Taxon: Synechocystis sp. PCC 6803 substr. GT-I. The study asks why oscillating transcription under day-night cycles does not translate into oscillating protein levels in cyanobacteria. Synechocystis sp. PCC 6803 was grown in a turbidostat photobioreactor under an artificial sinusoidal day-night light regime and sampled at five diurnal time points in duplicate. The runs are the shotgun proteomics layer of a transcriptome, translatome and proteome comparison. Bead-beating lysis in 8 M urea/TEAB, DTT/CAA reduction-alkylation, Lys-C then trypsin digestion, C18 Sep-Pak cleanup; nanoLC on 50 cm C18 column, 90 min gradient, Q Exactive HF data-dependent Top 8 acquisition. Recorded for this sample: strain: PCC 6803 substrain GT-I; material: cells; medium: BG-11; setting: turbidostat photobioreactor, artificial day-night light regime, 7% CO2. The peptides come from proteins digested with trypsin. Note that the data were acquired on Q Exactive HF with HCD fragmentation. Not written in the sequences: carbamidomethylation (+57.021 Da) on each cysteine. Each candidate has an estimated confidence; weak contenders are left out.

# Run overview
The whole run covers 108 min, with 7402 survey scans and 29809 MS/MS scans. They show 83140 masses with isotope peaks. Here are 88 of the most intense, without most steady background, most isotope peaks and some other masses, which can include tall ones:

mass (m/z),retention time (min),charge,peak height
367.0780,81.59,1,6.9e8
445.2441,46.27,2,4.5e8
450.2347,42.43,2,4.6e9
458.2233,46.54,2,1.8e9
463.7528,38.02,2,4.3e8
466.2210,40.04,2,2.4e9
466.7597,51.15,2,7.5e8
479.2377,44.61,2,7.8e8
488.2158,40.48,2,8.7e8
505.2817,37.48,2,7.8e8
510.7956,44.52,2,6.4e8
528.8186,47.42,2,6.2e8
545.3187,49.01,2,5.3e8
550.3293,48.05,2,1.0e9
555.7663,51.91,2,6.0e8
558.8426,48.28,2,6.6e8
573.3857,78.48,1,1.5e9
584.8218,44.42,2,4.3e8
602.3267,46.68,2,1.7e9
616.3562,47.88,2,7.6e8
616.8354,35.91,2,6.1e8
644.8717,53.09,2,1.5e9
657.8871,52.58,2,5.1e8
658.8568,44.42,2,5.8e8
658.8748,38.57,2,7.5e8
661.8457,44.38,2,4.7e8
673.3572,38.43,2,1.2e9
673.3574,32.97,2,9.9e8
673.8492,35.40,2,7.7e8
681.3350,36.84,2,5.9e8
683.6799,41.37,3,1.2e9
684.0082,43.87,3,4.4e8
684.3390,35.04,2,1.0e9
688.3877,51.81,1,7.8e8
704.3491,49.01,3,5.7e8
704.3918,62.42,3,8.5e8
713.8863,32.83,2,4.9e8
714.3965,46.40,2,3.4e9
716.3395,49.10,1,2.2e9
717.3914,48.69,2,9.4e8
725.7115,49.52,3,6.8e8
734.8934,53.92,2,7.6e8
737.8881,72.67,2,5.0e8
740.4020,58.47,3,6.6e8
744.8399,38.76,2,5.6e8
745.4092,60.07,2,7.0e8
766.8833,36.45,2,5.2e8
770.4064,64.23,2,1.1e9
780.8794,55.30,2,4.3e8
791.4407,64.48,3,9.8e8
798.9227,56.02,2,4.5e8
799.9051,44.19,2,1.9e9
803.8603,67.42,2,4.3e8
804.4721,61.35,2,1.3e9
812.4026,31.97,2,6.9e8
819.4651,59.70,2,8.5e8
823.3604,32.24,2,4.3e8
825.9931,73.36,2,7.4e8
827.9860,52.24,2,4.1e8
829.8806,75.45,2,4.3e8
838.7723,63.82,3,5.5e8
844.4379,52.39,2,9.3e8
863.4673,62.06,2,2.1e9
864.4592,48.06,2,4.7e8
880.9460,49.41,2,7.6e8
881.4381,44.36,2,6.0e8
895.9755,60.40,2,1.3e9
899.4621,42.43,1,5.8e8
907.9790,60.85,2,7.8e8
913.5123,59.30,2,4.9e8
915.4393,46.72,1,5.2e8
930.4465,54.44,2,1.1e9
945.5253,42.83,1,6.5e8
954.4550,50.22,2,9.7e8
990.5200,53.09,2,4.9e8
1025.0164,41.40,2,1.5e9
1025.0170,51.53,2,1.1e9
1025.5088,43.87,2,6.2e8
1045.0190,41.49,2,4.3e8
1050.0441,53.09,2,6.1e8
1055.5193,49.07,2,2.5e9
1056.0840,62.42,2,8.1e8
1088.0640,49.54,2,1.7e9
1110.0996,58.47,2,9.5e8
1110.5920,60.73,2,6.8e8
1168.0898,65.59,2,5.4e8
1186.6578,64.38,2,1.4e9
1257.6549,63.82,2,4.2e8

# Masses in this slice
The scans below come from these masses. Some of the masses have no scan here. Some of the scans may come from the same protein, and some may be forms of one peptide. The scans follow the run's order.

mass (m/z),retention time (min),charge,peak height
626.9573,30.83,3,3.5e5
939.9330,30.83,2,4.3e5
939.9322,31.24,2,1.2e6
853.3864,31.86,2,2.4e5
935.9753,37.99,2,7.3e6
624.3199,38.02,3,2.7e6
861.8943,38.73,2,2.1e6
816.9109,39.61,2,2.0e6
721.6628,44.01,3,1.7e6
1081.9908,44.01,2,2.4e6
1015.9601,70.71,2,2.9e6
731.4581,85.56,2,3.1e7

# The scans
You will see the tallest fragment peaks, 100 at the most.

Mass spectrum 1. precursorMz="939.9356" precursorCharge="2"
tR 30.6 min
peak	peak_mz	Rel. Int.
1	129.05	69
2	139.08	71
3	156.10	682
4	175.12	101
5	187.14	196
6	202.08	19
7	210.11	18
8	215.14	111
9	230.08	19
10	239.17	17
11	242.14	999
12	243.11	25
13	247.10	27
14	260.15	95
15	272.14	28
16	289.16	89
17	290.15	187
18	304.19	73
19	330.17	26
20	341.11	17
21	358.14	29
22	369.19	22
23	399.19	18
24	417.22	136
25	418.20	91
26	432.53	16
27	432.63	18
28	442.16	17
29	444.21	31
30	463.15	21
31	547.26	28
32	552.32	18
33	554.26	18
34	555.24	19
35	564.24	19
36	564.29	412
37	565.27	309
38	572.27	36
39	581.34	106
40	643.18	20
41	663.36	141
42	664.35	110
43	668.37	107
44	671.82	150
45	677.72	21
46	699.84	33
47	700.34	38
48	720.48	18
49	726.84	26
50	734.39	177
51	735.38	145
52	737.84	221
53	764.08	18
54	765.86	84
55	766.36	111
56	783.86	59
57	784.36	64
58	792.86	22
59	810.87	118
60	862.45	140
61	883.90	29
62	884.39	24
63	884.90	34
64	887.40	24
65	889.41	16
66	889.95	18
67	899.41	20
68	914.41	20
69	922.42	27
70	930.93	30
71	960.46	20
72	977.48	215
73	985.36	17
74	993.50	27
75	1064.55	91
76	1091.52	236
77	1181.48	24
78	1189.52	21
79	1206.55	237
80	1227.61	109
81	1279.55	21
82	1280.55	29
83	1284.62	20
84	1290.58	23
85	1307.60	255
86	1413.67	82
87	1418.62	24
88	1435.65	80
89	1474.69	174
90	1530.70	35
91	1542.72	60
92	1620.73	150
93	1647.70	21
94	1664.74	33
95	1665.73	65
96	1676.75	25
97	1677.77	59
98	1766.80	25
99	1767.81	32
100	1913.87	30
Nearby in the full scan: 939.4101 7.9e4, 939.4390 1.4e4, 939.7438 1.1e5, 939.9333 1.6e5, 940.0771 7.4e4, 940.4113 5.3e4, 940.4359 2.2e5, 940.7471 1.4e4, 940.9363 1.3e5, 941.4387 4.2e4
Sequence: TLN(+0.98)NQTDNN(+0.98)QAVFQNR - 95%
Protein: Slr1841 protein (slr1841, P73409)
Marked peaks:
- y1 +R, 175.12
- y2 +N, 289.16
- y3 +Q, 417.22
- y4 +F, 564.29
- y5 +V, 663.36
- y6 +A, 734.39
- y7 +Q, 862.45
- y8 +N(+0.98), 977.48
- y9 +N, 1091.52
- y10 +D, 1206.55
- y11 +T, 1307.60
- y12 +Q, 1435.65
- y14 +N(+0.98)N, 1664.74
- y15^2 +L, 889.41
- b2 +TL, 215.14
- b3 +N(+0.98), 330.17
- b4 +N, 444.21
- b5 +Q, 572.27
- y2-17, 272.14
- y4-17, 547.26
- y8-17, 960.46
- y10-17, 1189.52
- y11-17, 1290.58
- y12-17, 1418.62
- y14-17, 1647.70
- b5-18, 554.26
- b5-17, 555.24
- a2, 187.14
- p-18^2, 930.93
- internal N(+0.98)NQ, 358.14
- y14 isotope, 1665.73

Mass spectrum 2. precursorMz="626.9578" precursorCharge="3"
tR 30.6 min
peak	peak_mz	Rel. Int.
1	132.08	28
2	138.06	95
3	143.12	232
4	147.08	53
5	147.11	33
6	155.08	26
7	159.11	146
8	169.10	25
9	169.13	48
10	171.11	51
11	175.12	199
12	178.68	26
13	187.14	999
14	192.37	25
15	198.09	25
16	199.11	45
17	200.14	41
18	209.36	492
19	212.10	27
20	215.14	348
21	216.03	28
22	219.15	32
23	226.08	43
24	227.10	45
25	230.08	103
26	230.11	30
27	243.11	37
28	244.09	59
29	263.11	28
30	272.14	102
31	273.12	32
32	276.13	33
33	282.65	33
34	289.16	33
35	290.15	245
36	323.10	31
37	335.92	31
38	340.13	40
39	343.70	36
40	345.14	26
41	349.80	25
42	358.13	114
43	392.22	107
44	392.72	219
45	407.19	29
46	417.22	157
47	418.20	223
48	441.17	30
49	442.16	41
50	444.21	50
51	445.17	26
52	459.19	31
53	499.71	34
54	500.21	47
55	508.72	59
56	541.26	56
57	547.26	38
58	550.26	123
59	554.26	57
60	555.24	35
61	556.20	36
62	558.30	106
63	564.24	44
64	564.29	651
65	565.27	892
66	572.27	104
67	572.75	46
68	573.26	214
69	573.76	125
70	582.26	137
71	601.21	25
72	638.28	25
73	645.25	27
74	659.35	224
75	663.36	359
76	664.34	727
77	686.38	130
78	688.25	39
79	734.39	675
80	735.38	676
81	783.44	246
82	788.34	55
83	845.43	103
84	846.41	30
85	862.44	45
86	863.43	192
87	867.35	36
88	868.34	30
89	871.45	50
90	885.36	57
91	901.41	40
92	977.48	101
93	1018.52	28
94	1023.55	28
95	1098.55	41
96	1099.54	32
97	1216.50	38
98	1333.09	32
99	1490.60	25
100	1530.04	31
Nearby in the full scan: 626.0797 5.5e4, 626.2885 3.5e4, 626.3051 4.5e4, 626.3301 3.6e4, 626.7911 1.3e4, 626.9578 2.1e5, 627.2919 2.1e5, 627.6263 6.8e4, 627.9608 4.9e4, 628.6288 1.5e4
Sequence: TLN(+0.98)NQTDNNQAVFQN(+0.98)R - 45%; else TLNN(+0.98)QTDNNQAVFQN(+0.98)R - 35%; else TLN(+0.98)NQTDNNQ(+0.98)AVFQNR - 5%; else TLNN(+0.98)QTDNNQ(+0.98)AVFQNR - 5%
The peaks do not settle the modification site.
Protein: Slr1841 protein (slr1841, P73409)
Marked peaks (first sequence):
- y1 +R, 175.12
- y2 +N(+0.98), 290.15
- y3 +Q, 418.20
- y4 +F, 565.27
- y5 +V, 664.34
- y6 +A, 735.38
- y7 +Q, 863.43
- y8 +N, 977.48
- b2 +TL, 215.14
- b4 +N(+0.98)N, 444.21
- b5 +Q, 572.27
- b7 +TD, 788.34
- y2-18, 272.14
- y2-17, 273.12
- y4-18, 547.26
- y7-17, 846.41
- b5-18, 554.26
- b5-17, 555.24
- b8-17, 885.36
- a2, 187.14
- internal AV-28, 143.12
- internal AV, 171.11
- internal QT-18, 212.10
- internal N(+0.98)N, 230.08
- internal QT, 230.11
- internal NQ, 243.11
- internal QN(+0.98), 244.09
- internal FQ, 276.13
- internal QTD, 345.14
- internal N(+0.98)NQ, 358.13
- internal N(+0.98)NQT, 459.19

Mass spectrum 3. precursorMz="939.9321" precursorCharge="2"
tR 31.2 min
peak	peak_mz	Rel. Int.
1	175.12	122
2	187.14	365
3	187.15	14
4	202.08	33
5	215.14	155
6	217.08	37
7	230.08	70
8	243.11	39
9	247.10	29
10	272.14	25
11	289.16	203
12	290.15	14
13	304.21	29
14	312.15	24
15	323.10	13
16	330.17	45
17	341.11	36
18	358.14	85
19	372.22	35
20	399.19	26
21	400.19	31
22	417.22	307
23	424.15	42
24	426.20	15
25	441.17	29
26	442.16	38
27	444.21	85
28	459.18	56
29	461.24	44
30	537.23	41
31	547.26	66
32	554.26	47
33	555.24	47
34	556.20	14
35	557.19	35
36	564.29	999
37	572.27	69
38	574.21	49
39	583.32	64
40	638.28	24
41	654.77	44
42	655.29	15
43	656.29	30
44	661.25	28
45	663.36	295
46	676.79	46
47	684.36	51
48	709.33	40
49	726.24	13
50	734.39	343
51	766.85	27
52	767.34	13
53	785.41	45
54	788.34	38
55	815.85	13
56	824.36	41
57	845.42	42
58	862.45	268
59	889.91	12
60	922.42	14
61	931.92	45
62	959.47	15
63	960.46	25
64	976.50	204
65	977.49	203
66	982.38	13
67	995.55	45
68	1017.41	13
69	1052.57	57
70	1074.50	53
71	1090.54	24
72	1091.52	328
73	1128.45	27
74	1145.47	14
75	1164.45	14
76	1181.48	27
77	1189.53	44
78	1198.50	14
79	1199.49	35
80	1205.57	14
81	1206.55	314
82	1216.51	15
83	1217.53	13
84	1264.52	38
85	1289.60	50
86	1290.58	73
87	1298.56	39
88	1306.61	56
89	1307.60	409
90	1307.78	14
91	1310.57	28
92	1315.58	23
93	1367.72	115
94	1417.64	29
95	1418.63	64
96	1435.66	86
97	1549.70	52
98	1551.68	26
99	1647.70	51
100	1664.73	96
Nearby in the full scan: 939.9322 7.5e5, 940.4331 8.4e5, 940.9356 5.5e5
Same precursor as scan 1. A modification may sit on another residue here, which would move the fragments between the two sites. Shared peaks include scan 1's y5, y6, y7, y9, y10, y11, y12 and y14.
Sequence: TLN(+0.98)NQTDN(+0.98)NQAVFQNR - 55%; else TLN(+0.98)NQTDNN(+0.98)QAVFQNR - 40%
The peaks do not settle the modification site.
Protein: Slr1841 protein (slr1841, P73409)
Marked peaks (first sequence):
- y1 +R, 175.12
- y2 +N, 289.16
- y3 +Q, 417.22
- y4 +F, 564.29
- y5 +V, 663.36
- y6 +A, 734.39
- y7 +Q, 862.45
- y8 +N, 976.50
- y9 +N(+0.98), 1091.52
- y10 +D, 1206.55
- y11 +T, 1307.60
- y12 +Q, 1435.66
- y13 +N, 1549.70
- y14 +N(+0.98), 1664.73
- b2 +TL, 215.14
- b3 +N(+0.98), 330.17
- b4 +N, 444.21
- b5 +Q, 572.27
- b7 +TD, 788.34
- b9 +N(+0.98)N, 1017.41
- b10 +Q, 1145.47
- b11 +A, 1216.51
- b12 +V, 1315.58
- y2-17, 272.14
- y3-17, 400.19
- y4-17, 547.26
- y7-17, 845.42
- y8-17, 959.47
- y9-17, 1074.50
- y10-17, 1189.53
- y11-18, 1289.60
- y11-17, 1290.58
- y12-18, 1417.64
- y12-17, 1418.63
- y12-18^2, 709.33
- y13-17^2, 766.85
- y14-17, 1647.70
- y14-17^2, 824.36
- b3-18, 312.15
- b4-18, 426.20
- b5-18, 554.26
- b5-17, 555.24
- b6-17, 656.29
- b10-17, 1128.45
- b11-18, 1198.50
- b11-17, 1199.49
- b12-17, 1298.56
- a2, 187.14
- internal N(+0.98)N-28, 202.08
- internal TD, 217.08
- internal N(+0.98)N, 230.08
- internal NQ, 243.11
- internal N(+0.98)NQ, 358.14
- internal N(+0.98)NQT, 459.18

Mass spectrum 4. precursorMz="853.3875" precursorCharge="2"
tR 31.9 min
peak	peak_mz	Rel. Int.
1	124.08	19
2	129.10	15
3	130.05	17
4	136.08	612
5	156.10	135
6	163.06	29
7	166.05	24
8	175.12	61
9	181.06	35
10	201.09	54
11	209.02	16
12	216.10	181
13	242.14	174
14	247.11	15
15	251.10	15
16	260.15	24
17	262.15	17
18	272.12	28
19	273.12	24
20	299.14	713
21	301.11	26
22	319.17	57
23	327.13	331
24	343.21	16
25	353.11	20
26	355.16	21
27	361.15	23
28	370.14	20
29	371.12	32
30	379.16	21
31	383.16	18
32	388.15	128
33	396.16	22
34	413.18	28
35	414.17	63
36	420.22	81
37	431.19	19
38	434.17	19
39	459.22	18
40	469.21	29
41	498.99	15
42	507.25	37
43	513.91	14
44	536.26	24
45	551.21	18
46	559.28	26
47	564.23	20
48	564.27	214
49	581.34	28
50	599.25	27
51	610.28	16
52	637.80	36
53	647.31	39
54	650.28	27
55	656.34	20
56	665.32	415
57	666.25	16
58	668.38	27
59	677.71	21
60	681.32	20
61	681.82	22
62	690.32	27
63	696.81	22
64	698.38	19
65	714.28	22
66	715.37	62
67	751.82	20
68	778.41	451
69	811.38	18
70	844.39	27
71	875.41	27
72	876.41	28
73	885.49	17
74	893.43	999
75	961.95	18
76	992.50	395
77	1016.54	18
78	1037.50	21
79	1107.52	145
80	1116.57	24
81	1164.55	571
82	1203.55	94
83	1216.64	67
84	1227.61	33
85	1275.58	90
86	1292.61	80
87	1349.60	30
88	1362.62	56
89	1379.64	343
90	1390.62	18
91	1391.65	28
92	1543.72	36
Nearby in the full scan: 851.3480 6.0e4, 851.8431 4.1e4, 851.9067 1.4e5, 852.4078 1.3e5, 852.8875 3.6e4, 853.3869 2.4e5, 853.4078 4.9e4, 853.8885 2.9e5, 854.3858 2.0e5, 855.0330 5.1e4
Sequence: YYSQGDVN(+0.98)LTGSTGSR - 99%
Protein: Slr1908 protein (slr1908, P73103)
Marked peaks:
- y1 +R, 175.12
- y2 +S, 262.15
- y3 +G, 319.17
- y4 +T, 420.22
- y5 +S, 507.25
- y6 +G, 564.27
- y7 +T, 665.32
- y8 +L, 778.41
- y9 +N(+0.98), 893.43
- y10 +V, 992.50
- y11 +D, 1107.52
- y12 +G, 1164.55
- y13 +Q, 1292.61
- y14 +S, 1379.64
- y14^2, 690.32
- b2 +YY, 327.13
- b3 +S, 414.17
- b5 +QG, 599.25
- b6 +D, 714.28
- y7-18, 647.31
- y9-17, 876.41
- y13-17, 1275.58
- y13-18^2, 637.80
- y14-17, 1362.62
- y14-18^2, 681.32
- y14-17^2, 681.82
- b3-18, 396.16
- a2, 299.14
- internal SQ, 216.10
- internal YS, 251.10
- internal GDV, 272.12
- internal SQG, 273.12
- internal QGD, 301.11
- internal YSQ-18, 361.15
- internal YSQ, 379.16
- internal SQGD, 388.15
- Y immonium, 136.08

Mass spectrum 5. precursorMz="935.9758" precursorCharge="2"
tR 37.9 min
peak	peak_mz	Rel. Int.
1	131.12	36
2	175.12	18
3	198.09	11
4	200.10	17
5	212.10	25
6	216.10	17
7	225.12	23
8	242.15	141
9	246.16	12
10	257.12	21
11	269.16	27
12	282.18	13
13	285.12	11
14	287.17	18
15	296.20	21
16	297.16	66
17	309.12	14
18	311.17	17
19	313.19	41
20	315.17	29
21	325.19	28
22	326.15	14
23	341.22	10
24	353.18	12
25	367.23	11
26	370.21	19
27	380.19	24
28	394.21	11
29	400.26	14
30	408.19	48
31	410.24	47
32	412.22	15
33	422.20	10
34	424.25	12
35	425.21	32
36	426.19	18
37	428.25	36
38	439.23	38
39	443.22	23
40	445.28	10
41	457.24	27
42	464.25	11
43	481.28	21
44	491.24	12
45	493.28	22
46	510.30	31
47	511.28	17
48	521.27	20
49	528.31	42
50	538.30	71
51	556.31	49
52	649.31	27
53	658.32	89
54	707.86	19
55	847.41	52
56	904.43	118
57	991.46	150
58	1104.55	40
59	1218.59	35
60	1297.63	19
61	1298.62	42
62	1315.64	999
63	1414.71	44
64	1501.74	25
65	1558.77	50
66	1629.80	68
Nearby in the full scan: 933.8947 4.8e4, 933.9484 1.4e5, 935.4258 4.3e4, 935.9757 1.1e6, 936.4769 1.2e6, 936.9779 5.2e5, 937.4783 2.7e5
Sequence: LQAGSVPNLSGPTGTNMAR - 99%
Protein: Slr1908 protein (slr1908, P73103)
Marked peaks:
- y1 +R, 175.12
- y2 +A, 246.16
- y4 +NM, 491.24
- y6 +GT, 649.31
- y8 +PT, 847.41
- y9 +G, 904.43
- y10 +S, 991.46
- y11 +L, 1104.55
- y12 +N, 1218.59
- y13 +P, 1315.64
- y13^2, 658.32
- y14 +V, 1414.71
- y14^2, 707.86
- y15 +S, 1501.74
- y16 +G, 1558.77
- y17 +A, 1629.80
- b2 +LQ, 242.15
- b3 +A, 313.19
- b4 +G, 370.21
- b5 +S, 457.24
- b6 +V, 556.31
- y13-18, 1297.63
- y13-17, 1298.62
- b2-17, 225.12
- b4-17, 353.18
- b5-18, 439.23
- b6-18, 538.30
- a6, 528.31
- internal TN-18, 198.09
- internal QA, 200.10
- internal PN, 212.10
- internal TN, 216.10
- internal QAG, 257.12
- internal NLS-18, 297.16
- internal VPN, 311.17
- internal NLS, 315.17
- internal PNL, 325.19
- internal PNLS, 412.22
- internal VPNL, 424.25

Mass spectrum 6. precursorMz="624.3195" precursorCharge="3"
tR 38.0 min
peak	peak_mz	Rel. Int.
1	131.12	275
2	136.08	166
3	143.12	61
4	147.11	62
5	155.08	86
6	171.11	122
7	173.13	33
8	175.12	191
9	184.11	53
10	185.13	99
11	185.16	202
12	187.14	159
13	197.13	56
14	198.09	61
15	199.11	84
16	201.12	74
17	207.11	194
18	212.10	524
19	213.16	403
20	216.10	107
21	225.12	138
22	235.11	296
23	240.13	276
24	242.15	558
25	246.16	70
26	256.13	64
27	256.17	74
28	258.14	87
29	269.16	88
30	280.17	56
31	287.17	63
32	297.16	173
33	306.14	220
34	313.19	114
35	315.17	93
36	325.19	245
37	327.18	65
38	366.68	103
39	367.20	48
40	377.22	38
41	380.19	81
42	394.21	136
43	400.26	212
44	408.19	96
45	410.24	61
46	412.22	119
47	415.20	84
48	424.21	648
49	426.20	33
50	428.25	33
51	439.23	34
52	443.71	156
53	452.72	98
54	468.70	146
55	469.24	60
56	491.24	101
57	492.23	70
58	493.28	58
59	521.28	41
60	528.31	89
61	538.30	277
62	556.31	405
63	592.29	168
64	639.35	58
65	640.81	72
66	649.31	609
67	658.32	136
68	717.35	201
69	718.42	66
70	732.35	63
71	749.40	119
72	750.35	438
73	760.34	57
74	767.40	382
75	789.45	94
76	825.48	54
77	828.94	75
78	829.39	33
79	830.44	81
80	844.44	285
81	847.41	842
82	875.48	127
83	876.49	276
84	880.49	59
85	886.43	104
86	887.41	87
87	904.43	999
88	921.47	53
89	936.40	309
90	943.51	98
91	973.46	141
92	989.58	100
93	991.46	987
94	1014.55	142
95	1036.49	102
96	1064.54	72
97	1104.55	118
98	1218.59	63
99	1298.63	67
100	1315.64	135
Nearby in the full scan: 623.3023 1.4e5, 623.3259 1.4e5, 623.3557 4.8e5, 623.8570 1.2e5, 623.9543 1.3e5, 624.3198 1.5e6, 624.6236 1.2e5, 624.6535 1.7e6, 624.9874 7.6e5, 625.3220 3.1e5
The same neutral mass as scan 5, in a different charge state and at about the same time. The peaks in common include scan 5's y6, y8, y9, y10, y11, y12, y13 and y13^2.
Sequence: LQAGSVPNLSGPTGTNMAR - 99%
Protein: Slr1908 protein (slr1908, P73103)
Marked peaks:
- y1 +R, 175.12
- y2 +A, 246.16
- y4 +NM, 491.24
- y5 +T, 592.29
- y6 +G, 649.31
- y7 +T, 750.35
- y8 +P, 847.41
- y8^2, 424.21
- y9 +G, 904.43
- y9^2, 452.72
- y10 +S, 991.46
- y11 +L, 1104.55
- y12 +N, 1218.59
- y13 +P, 1315.64
- y13^2, 658.32
- b2 +LQ, 242.15
- b3 +A, 313.19
- b6 +GSV, 556.31
- b8 +PN, 767.40
- b9 +L, 880.49
- y7-18^2, 366.68
- y8-18, 829.39
- y8-18^2, 415.20
- y9-18, 886.43
- y9-18^2, 443.71
- y10-18, 973.46
- b2-17, 225.12
- b5-18, 439.23
- b6-18, 538.30
- b8-18, 749.40
- a6, 528.31
- internal GP, 155.08
- internal PT-28, 171.11
- internal LS-28, 173.13
- internal PN-28, 184.11
- internal VP, 197.13
- internal TN-18, 198.09
- internal PT, 199.11
- internal LS, 201.12
- internal PN, 212.10
- internal TN, 216.10
- internal LSG-18, 240.13
- internal GPT, 256.13
- internal LSG, 258.14
- internal NLS-18, 297.16
- internal NLS, 315.17
- internal PNL, 325.19
- internal PNLS, 412.22
- internal PNLSG, 469.24

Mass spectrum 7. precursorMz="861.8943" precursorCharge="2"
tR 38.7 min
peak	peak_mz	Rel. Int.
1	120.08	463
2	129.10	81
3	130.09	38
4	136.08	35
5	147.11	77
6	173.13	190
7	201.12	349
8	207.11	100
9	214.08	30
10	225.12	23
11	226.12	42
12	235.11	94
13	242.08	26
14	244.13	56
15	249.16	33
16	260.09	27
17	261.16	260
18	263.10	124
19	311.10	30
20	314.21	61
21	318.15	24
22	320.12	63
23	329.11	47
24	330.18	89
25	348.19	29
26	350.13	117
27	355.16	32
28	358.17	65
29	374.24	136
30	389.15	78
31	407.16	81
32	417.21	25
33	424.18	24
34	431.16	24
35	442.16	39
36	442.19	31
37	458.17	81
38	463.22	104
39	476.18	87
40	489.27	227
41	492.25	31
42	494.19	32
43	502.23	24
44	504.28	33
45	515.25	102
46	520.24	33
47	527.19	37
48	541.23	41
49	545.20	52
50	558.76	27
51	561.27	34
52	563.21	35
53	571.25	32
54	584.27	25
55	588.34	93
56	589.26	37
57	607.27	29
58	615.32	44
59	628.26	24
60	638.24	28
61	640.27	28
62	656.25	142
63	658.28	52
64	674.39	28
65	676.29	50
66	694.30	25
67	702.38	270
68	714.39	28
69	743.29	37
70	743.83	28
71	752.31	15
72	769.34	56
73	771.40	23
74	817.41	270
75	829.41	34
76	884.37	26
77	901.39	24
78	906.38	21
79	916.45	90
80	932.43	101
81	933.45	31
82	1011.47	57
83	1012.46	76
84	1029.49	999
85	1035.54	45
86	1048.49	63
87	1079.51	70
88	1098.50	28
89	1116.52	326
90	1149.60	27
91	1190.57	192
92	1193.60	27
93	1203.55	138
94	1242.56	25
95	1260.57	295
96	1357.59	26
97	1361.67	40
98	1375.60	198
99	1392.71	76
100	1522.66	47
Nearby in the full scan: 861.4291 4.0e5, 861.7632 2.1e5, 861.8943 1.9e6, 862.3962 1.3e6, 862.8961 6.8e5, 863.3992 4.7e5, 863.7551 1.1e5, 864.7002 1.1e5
Sequence: LSFDGSSPDN(+0.98)NVDINK - 95%
Protein: Slr1908 protein (slr1908, P73103)
Marked peaks:
- y1 +K, 147.11
- y2 +N, 261.16
- y3 +I, 374.24
- y4 +D, 489.27
- y5 +V, 588.34
- y6 +N, 702.38
- y7 +N(+0.98), 817.41
- y8 +D, 932.43
- y9 +P, 1029.49
- y9^2, 515.25
- y10 +S, 1116.52
- y10^2, 558.76
- y11 +S, 1203.55
- y12 +G, 1260.57
- y13 +D, 1375.60
- y14 +F, 1522.66
- b2 +LS, 201.12
- b3 +F, 348.19
- b4 +D, 463.22
- b5 +G, 520.24
- b6 +S, 607.27
- b7 +S, 694.30
- b9 +PD, 906.38
- y1-18, 129.10
- y1-17, 130.09
- y2-17, 244.13
- y9-18, 1011.47
- y9-17, 1012.46
- y10-18, 1098.50
- y12-18, 1242.56
- y13-18, 1357.59
- b3-18, 330.18
- b5-18, 502.23
- b6-18, 589.26
- b7-18, 676.29
- a2, 173.13
- a5, 492.25
- internal SF-28, 207.11
- internal SF, 235.11
- internal DGS-18, 242.08
- internal DGS, 260.09
- internal FD, 263.10
- internal FDG, 320.12
- internal SFD, 350.13
- internal SFDG, 407.16
- internal PDN(+0.98)N, 442.16
- internal PDN(+0.98)NV, 541.23
- internal PDN(+0.98)NVD, 656.25
- F immonium, 120.08

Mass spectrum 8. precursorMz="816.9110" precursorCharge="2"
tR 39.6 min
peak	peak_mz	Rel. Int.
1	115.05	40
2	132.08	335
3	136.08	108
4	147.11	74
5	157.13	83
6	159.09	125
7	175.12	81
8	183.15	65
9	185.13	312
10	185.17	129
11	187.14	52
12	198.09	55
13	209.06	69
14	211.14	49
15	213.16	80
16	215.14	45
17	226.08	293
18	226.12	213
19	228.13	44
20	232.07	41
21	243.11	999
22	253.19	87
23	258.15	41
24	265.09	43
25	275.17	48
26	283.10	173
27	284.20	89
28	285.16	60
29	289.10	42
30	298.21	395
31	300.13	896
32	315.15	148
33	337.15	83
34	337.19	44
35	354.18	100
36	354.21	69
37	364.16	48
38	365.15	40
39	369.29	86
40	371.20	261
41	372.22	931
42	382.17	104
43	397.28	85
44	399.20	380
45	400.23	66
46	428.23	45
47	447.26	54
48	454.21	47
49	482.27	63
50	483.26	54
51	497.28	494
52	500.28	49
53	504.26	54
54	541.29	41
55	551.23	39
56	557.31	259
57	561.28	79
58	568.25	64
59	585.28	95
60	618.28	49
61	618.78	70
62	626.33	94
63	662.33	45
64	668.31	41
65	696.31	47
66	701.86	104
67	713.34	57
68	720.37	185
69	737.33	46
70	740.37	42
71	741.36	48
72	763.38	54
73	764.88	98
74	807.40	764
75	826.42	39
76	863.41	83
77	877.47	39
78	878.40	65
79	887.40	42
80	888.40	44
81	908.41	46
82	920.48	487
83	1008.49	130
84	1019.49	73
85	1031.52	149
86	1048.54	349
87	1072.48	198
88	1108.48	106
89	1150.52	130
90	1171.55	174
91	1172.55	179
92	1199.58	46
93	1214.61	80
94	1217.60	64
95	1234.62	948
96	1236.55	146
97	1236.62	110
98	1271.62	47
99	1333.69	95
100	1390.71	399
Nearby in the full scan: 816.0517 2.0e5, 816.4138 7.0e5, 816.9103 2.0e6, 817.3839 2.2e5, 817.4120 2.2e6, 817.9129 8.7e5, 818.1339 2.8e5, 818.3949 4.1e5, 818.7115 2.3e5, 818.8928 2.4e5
Sequence: NQGVWQISYGQPQK - 99%
Protein: Short-chain alcohol dehydrogenase family (slr1208, P73359)
Marked peaks:
- y1 +K, 147.11
- y2 +Q, 275.17
- y3 +P, 372.22
- y4 +Q, 500.28
- y5 +G, 557.31
- y6 +Y, 720.37
- y7 +S, 807.40
- y8 +I, 920.48
- y9 +Q, 1048.54
- y10 +W, 1234.62
- y11 +V, 1333.69
- y12 +G, 1390.71
- b2 +NQ, 243.11
- b3 +G, 300.13
- b4 +V, 399.20
- b5 +W, 585.28
- b6 +Q, 713.34
- b7 +I, 826.42
- y2-17, 258.15
- y3-18, 354.21
- y4-18, 482.27
- y4-17, 483.26
- y9-17, 1031.52
- y10-17, 1217.60
- b2-17, 226.08
- b3-17, 283.10
- b4-17, 382.17
- b5-17, 568.25
- b6-17, 696.31
- a4, 371.20
- internal QP, 226.12
- internal QGV, 285.16
- internal WQ, 315.15
- internal QPQ, 354.18
- internal WQI, 428.23
- Y immonium, 136.08
- W immonium, 159.09

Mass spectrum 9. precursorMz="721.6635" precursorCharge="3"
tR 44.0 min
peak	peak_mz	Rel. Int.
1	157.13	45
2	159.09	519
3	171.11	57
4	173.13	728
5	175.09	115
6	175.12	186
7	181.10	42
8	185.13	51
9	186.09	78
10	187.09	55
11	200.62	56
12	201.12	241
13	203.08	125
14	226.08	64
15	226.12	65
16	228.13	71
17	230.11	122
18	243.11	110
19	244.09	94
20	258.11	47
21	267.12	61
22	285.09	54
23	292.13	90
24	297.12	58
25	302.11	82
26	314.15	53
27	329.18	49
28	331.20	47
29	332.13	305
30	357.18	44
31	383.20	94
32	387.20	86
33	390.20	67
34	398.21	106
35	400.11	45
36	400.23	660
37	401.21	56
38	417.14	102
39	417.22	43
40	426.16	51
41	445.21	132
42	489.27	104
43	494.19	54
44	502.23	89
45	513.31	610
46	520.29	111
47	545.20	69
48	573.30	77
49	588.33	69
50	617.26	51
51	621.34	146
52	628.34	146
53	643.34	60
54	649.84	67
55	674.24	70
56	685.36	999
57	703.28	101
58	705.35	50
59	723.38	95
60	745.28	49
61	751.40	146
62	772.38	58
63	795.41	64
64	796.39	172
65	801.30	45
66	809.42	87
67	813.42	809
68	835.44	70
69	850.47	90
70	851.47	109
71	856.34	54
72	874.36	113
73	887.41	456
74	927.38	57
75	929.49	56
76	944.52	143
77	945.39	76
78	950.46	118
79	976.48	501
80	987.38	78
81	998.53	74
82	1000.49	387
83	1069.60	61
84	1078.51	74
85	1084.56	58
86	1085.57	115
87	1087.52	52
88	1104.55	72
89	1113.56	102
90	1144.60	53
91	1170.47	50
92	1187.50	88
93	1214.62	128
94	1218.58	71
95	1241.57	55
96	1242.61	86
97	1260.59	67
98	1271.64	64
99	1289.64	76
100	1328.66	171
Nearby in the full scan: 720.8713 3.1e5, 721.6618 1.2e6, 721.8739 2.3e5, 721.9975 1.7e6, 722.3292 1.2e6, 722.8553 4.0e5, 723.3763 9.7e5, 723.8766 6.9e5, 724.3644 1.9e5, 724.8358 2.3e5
Sequence: SLWDDQEANQYQGDLPQR - 99%
Protein: Short-chain alcohol dehydrogenase family (slr1208, P73359)
Marked peaks:
- y1 +R, 175.12
- y3 +PQ, 400.23
- y3^2, 200.62
- y4 +L, 513.31
- y5 +D, 628.34
- y6 +G, 685.36
- y7 +Q, 813.42
- y8 +Y, 976.48
- y9 +Q, 1104.55
- y10 +N, 1218.58
- b2 +SL, 201.12
- b3 +W, 387.20
- b4 +D, 502.23
- b5 +D, 617.26
- b7 +QE, 874.36
- b8 +A, 945.39
- b10 +NQ, 1187.50
- y3-17, 383.20
- y7-18, 795.41
- y7-17, 796.39
- y7-18^2, 398.21
- y9-17, 1087.52
- b7-18, 856.34
- b8-18, 927.38
- b10-17, 1170.47
- a2, 173.13
- internal AN, 186.09
- internal PQ, 226.12
- internal QE-28, 230.11
- internal NQ, 243.11
- internal DQ, 244.09
- internal QE, 258.11
- internal QY, 292.13
- internal WD, 302.11
- internal ANQ, 314.15
- internal WDD, 417.14
- internal WDDQ, 545.20
- W immonium, 159.09

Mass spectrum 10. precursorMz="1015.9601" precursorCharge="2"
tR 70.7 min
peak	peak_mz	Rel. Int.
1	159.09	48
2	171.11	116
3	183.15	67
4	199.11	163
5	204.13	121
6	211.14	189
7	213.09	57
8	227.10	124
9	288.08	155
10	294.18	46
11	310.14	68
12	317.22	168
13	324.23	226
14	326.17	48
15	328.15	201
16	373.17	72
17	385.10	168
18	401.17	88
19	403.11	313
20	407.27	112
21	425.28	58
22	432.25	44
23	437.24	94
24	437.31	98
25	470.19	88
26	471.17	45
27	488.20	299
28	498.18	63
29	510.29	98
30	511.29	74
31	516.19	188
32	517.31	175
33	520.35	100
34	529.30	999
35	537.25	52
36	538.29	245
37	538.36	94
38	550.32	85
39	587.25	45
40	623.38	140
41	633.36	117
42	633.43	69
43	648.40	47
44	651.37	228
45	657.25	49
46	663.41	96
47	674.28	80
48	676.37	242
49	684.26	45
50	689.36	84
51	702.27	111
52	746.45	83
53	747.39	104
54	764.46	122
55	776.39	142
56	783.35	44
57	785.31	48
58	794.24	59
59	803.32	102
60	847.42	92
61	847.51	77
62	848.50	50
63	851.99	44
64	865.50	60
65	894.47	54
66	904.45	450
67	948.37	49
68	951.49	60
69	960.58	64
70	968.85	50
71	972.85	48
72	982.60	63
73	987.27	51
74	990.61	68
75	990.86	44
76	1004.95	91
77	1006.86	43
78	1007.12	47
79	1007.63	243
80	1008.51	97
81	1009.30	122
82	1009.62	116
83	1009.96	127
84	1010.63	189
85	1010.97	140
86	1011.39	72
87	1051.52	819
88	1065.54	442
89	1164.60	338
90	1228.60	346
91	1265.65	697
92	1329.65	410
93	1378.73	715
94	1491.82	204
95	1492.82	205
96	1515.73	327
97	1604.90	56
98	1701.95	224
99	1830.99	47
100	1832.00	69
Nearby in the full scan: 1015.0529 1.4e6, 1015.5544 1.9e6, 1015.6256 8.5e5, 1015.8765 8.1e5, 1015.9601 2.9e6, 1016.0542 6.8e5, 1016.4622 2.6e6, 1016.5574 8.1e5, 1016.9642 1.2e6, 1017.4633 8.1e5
Sequence: DN(+0.98)GDIWTYGGGFAFPDLGK - 98%
Protein: Slr1841 protein (slr1841, P73409)
Marked peaks:
- y2 +GK, 204.13
- y3 +L, 317.22
- y4 +D, 432.25
- y5 +P, 529.30
- y6 +F, 676.37
- y8 +FA, 894.47
- y9 +G, 951.49
- y10 +G, 1008.51
- y11 +G, 1065.54
- y12 +Y, 1228.60
- y13 +T, 1329.65
- y14 +W, 1515.73
- b3 +DN(+0.98)G, 288.08
- b4 +D, 403.11
- b5 +I, 516.19
- b6 +W, 702.27
- b7 +T, 803.32
- y5-18, 511.29
- b4-18, 385.10
- b5-18, 498.18
- b6-18, 684.26
- b7-18, 785.31
- b8-18, 948.37
- a5, 488.20
- a6, 674.28
- internal PDL, 326.17
- internal N(+0.98)GDI, 401.17
- W immonium, 159.09

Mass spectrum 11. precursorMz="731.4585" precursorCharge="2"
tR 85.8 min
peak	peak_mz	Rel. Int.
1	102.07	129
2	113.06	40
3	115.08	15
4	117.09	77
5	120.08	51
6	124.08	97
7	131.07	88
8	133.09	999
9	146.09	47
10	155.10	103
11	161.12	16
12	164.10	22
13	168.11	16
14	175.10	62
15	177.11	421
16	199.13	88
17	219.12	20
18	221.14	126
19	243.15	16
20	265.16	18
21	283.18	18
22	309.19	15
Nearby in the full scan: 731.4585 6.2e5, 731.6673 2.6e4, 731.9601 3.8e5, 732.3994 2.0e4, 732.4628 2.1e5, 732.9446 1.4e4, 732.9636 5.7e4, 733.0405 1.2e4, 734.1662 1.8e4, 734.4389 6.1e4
Sequence: no reliable match

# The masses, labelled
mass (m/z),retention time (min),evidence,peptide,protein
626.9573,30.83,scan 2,TLN(+0.98)NQTDNNQAVFQN(+0.98)R (site uncertain),Slr1841 protein (P73409)
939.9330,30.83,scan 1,TLN(+0.98)NQTDNN(+0.98)QAVFQNR,Slr1841 protein (P73409)
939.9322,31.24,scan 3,TLN(+0.98)NQTDN(+0.98)NQAVFQNR (site uncertain),Slr1841 protein (P73409)
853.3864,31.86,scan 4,YYSQGDVN(+0.98)LTGSTGSR,Slr1908 protein (P73103)
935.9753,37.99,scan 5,LQAGSVPNLSGPTGTNMAR,Slr1908 protein (P73103)
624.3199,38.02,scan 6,LQAGSVPNLSGPTGTNMAR,Slr1908 protein (P73103)
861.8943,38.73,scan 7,LSFDGSSPDN(+0.98)NVDINK,Slr1908 protein (P73103)
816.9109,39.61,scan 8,NQGVWQISYGQPQK,Short-chain alcohol dehydrogenase family (P73359)
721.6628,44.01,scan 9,SLWDDQEANQYQGDLPQR,Short-chain alcohol dehydrogenase family (P73359)
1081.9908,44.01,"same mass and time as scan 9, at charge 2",SLWDDQEANQYQGDLPQR,Short-chain alcohol dehydrogenase family (P73359)
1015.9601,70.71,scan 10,DN(+0.98)GDIWTYGGGFAFPDLGK,Slr1841 protein (P73409)
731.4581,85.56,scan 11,no label,-

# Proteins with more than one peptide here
- Scans 1, 2, 3 and 10: 2 peptides of Slr1841 protein (slr1841, P73409). These scans cover residues 189-204 and 532-550 of its 630 residues.
- Scans 4, 5, 6 and 7: 3 peptides of Slr1908 protein (slr1908, P73103). These scans cover residues 256-290 and 422-437 of its 591 residues.
- Scans 8 and 9: 2 peptides of Short-chain alcohol dehydrogenase family (slr1208, P73359). These scans cover residues 3-20 and 222-235 of its 657 residues.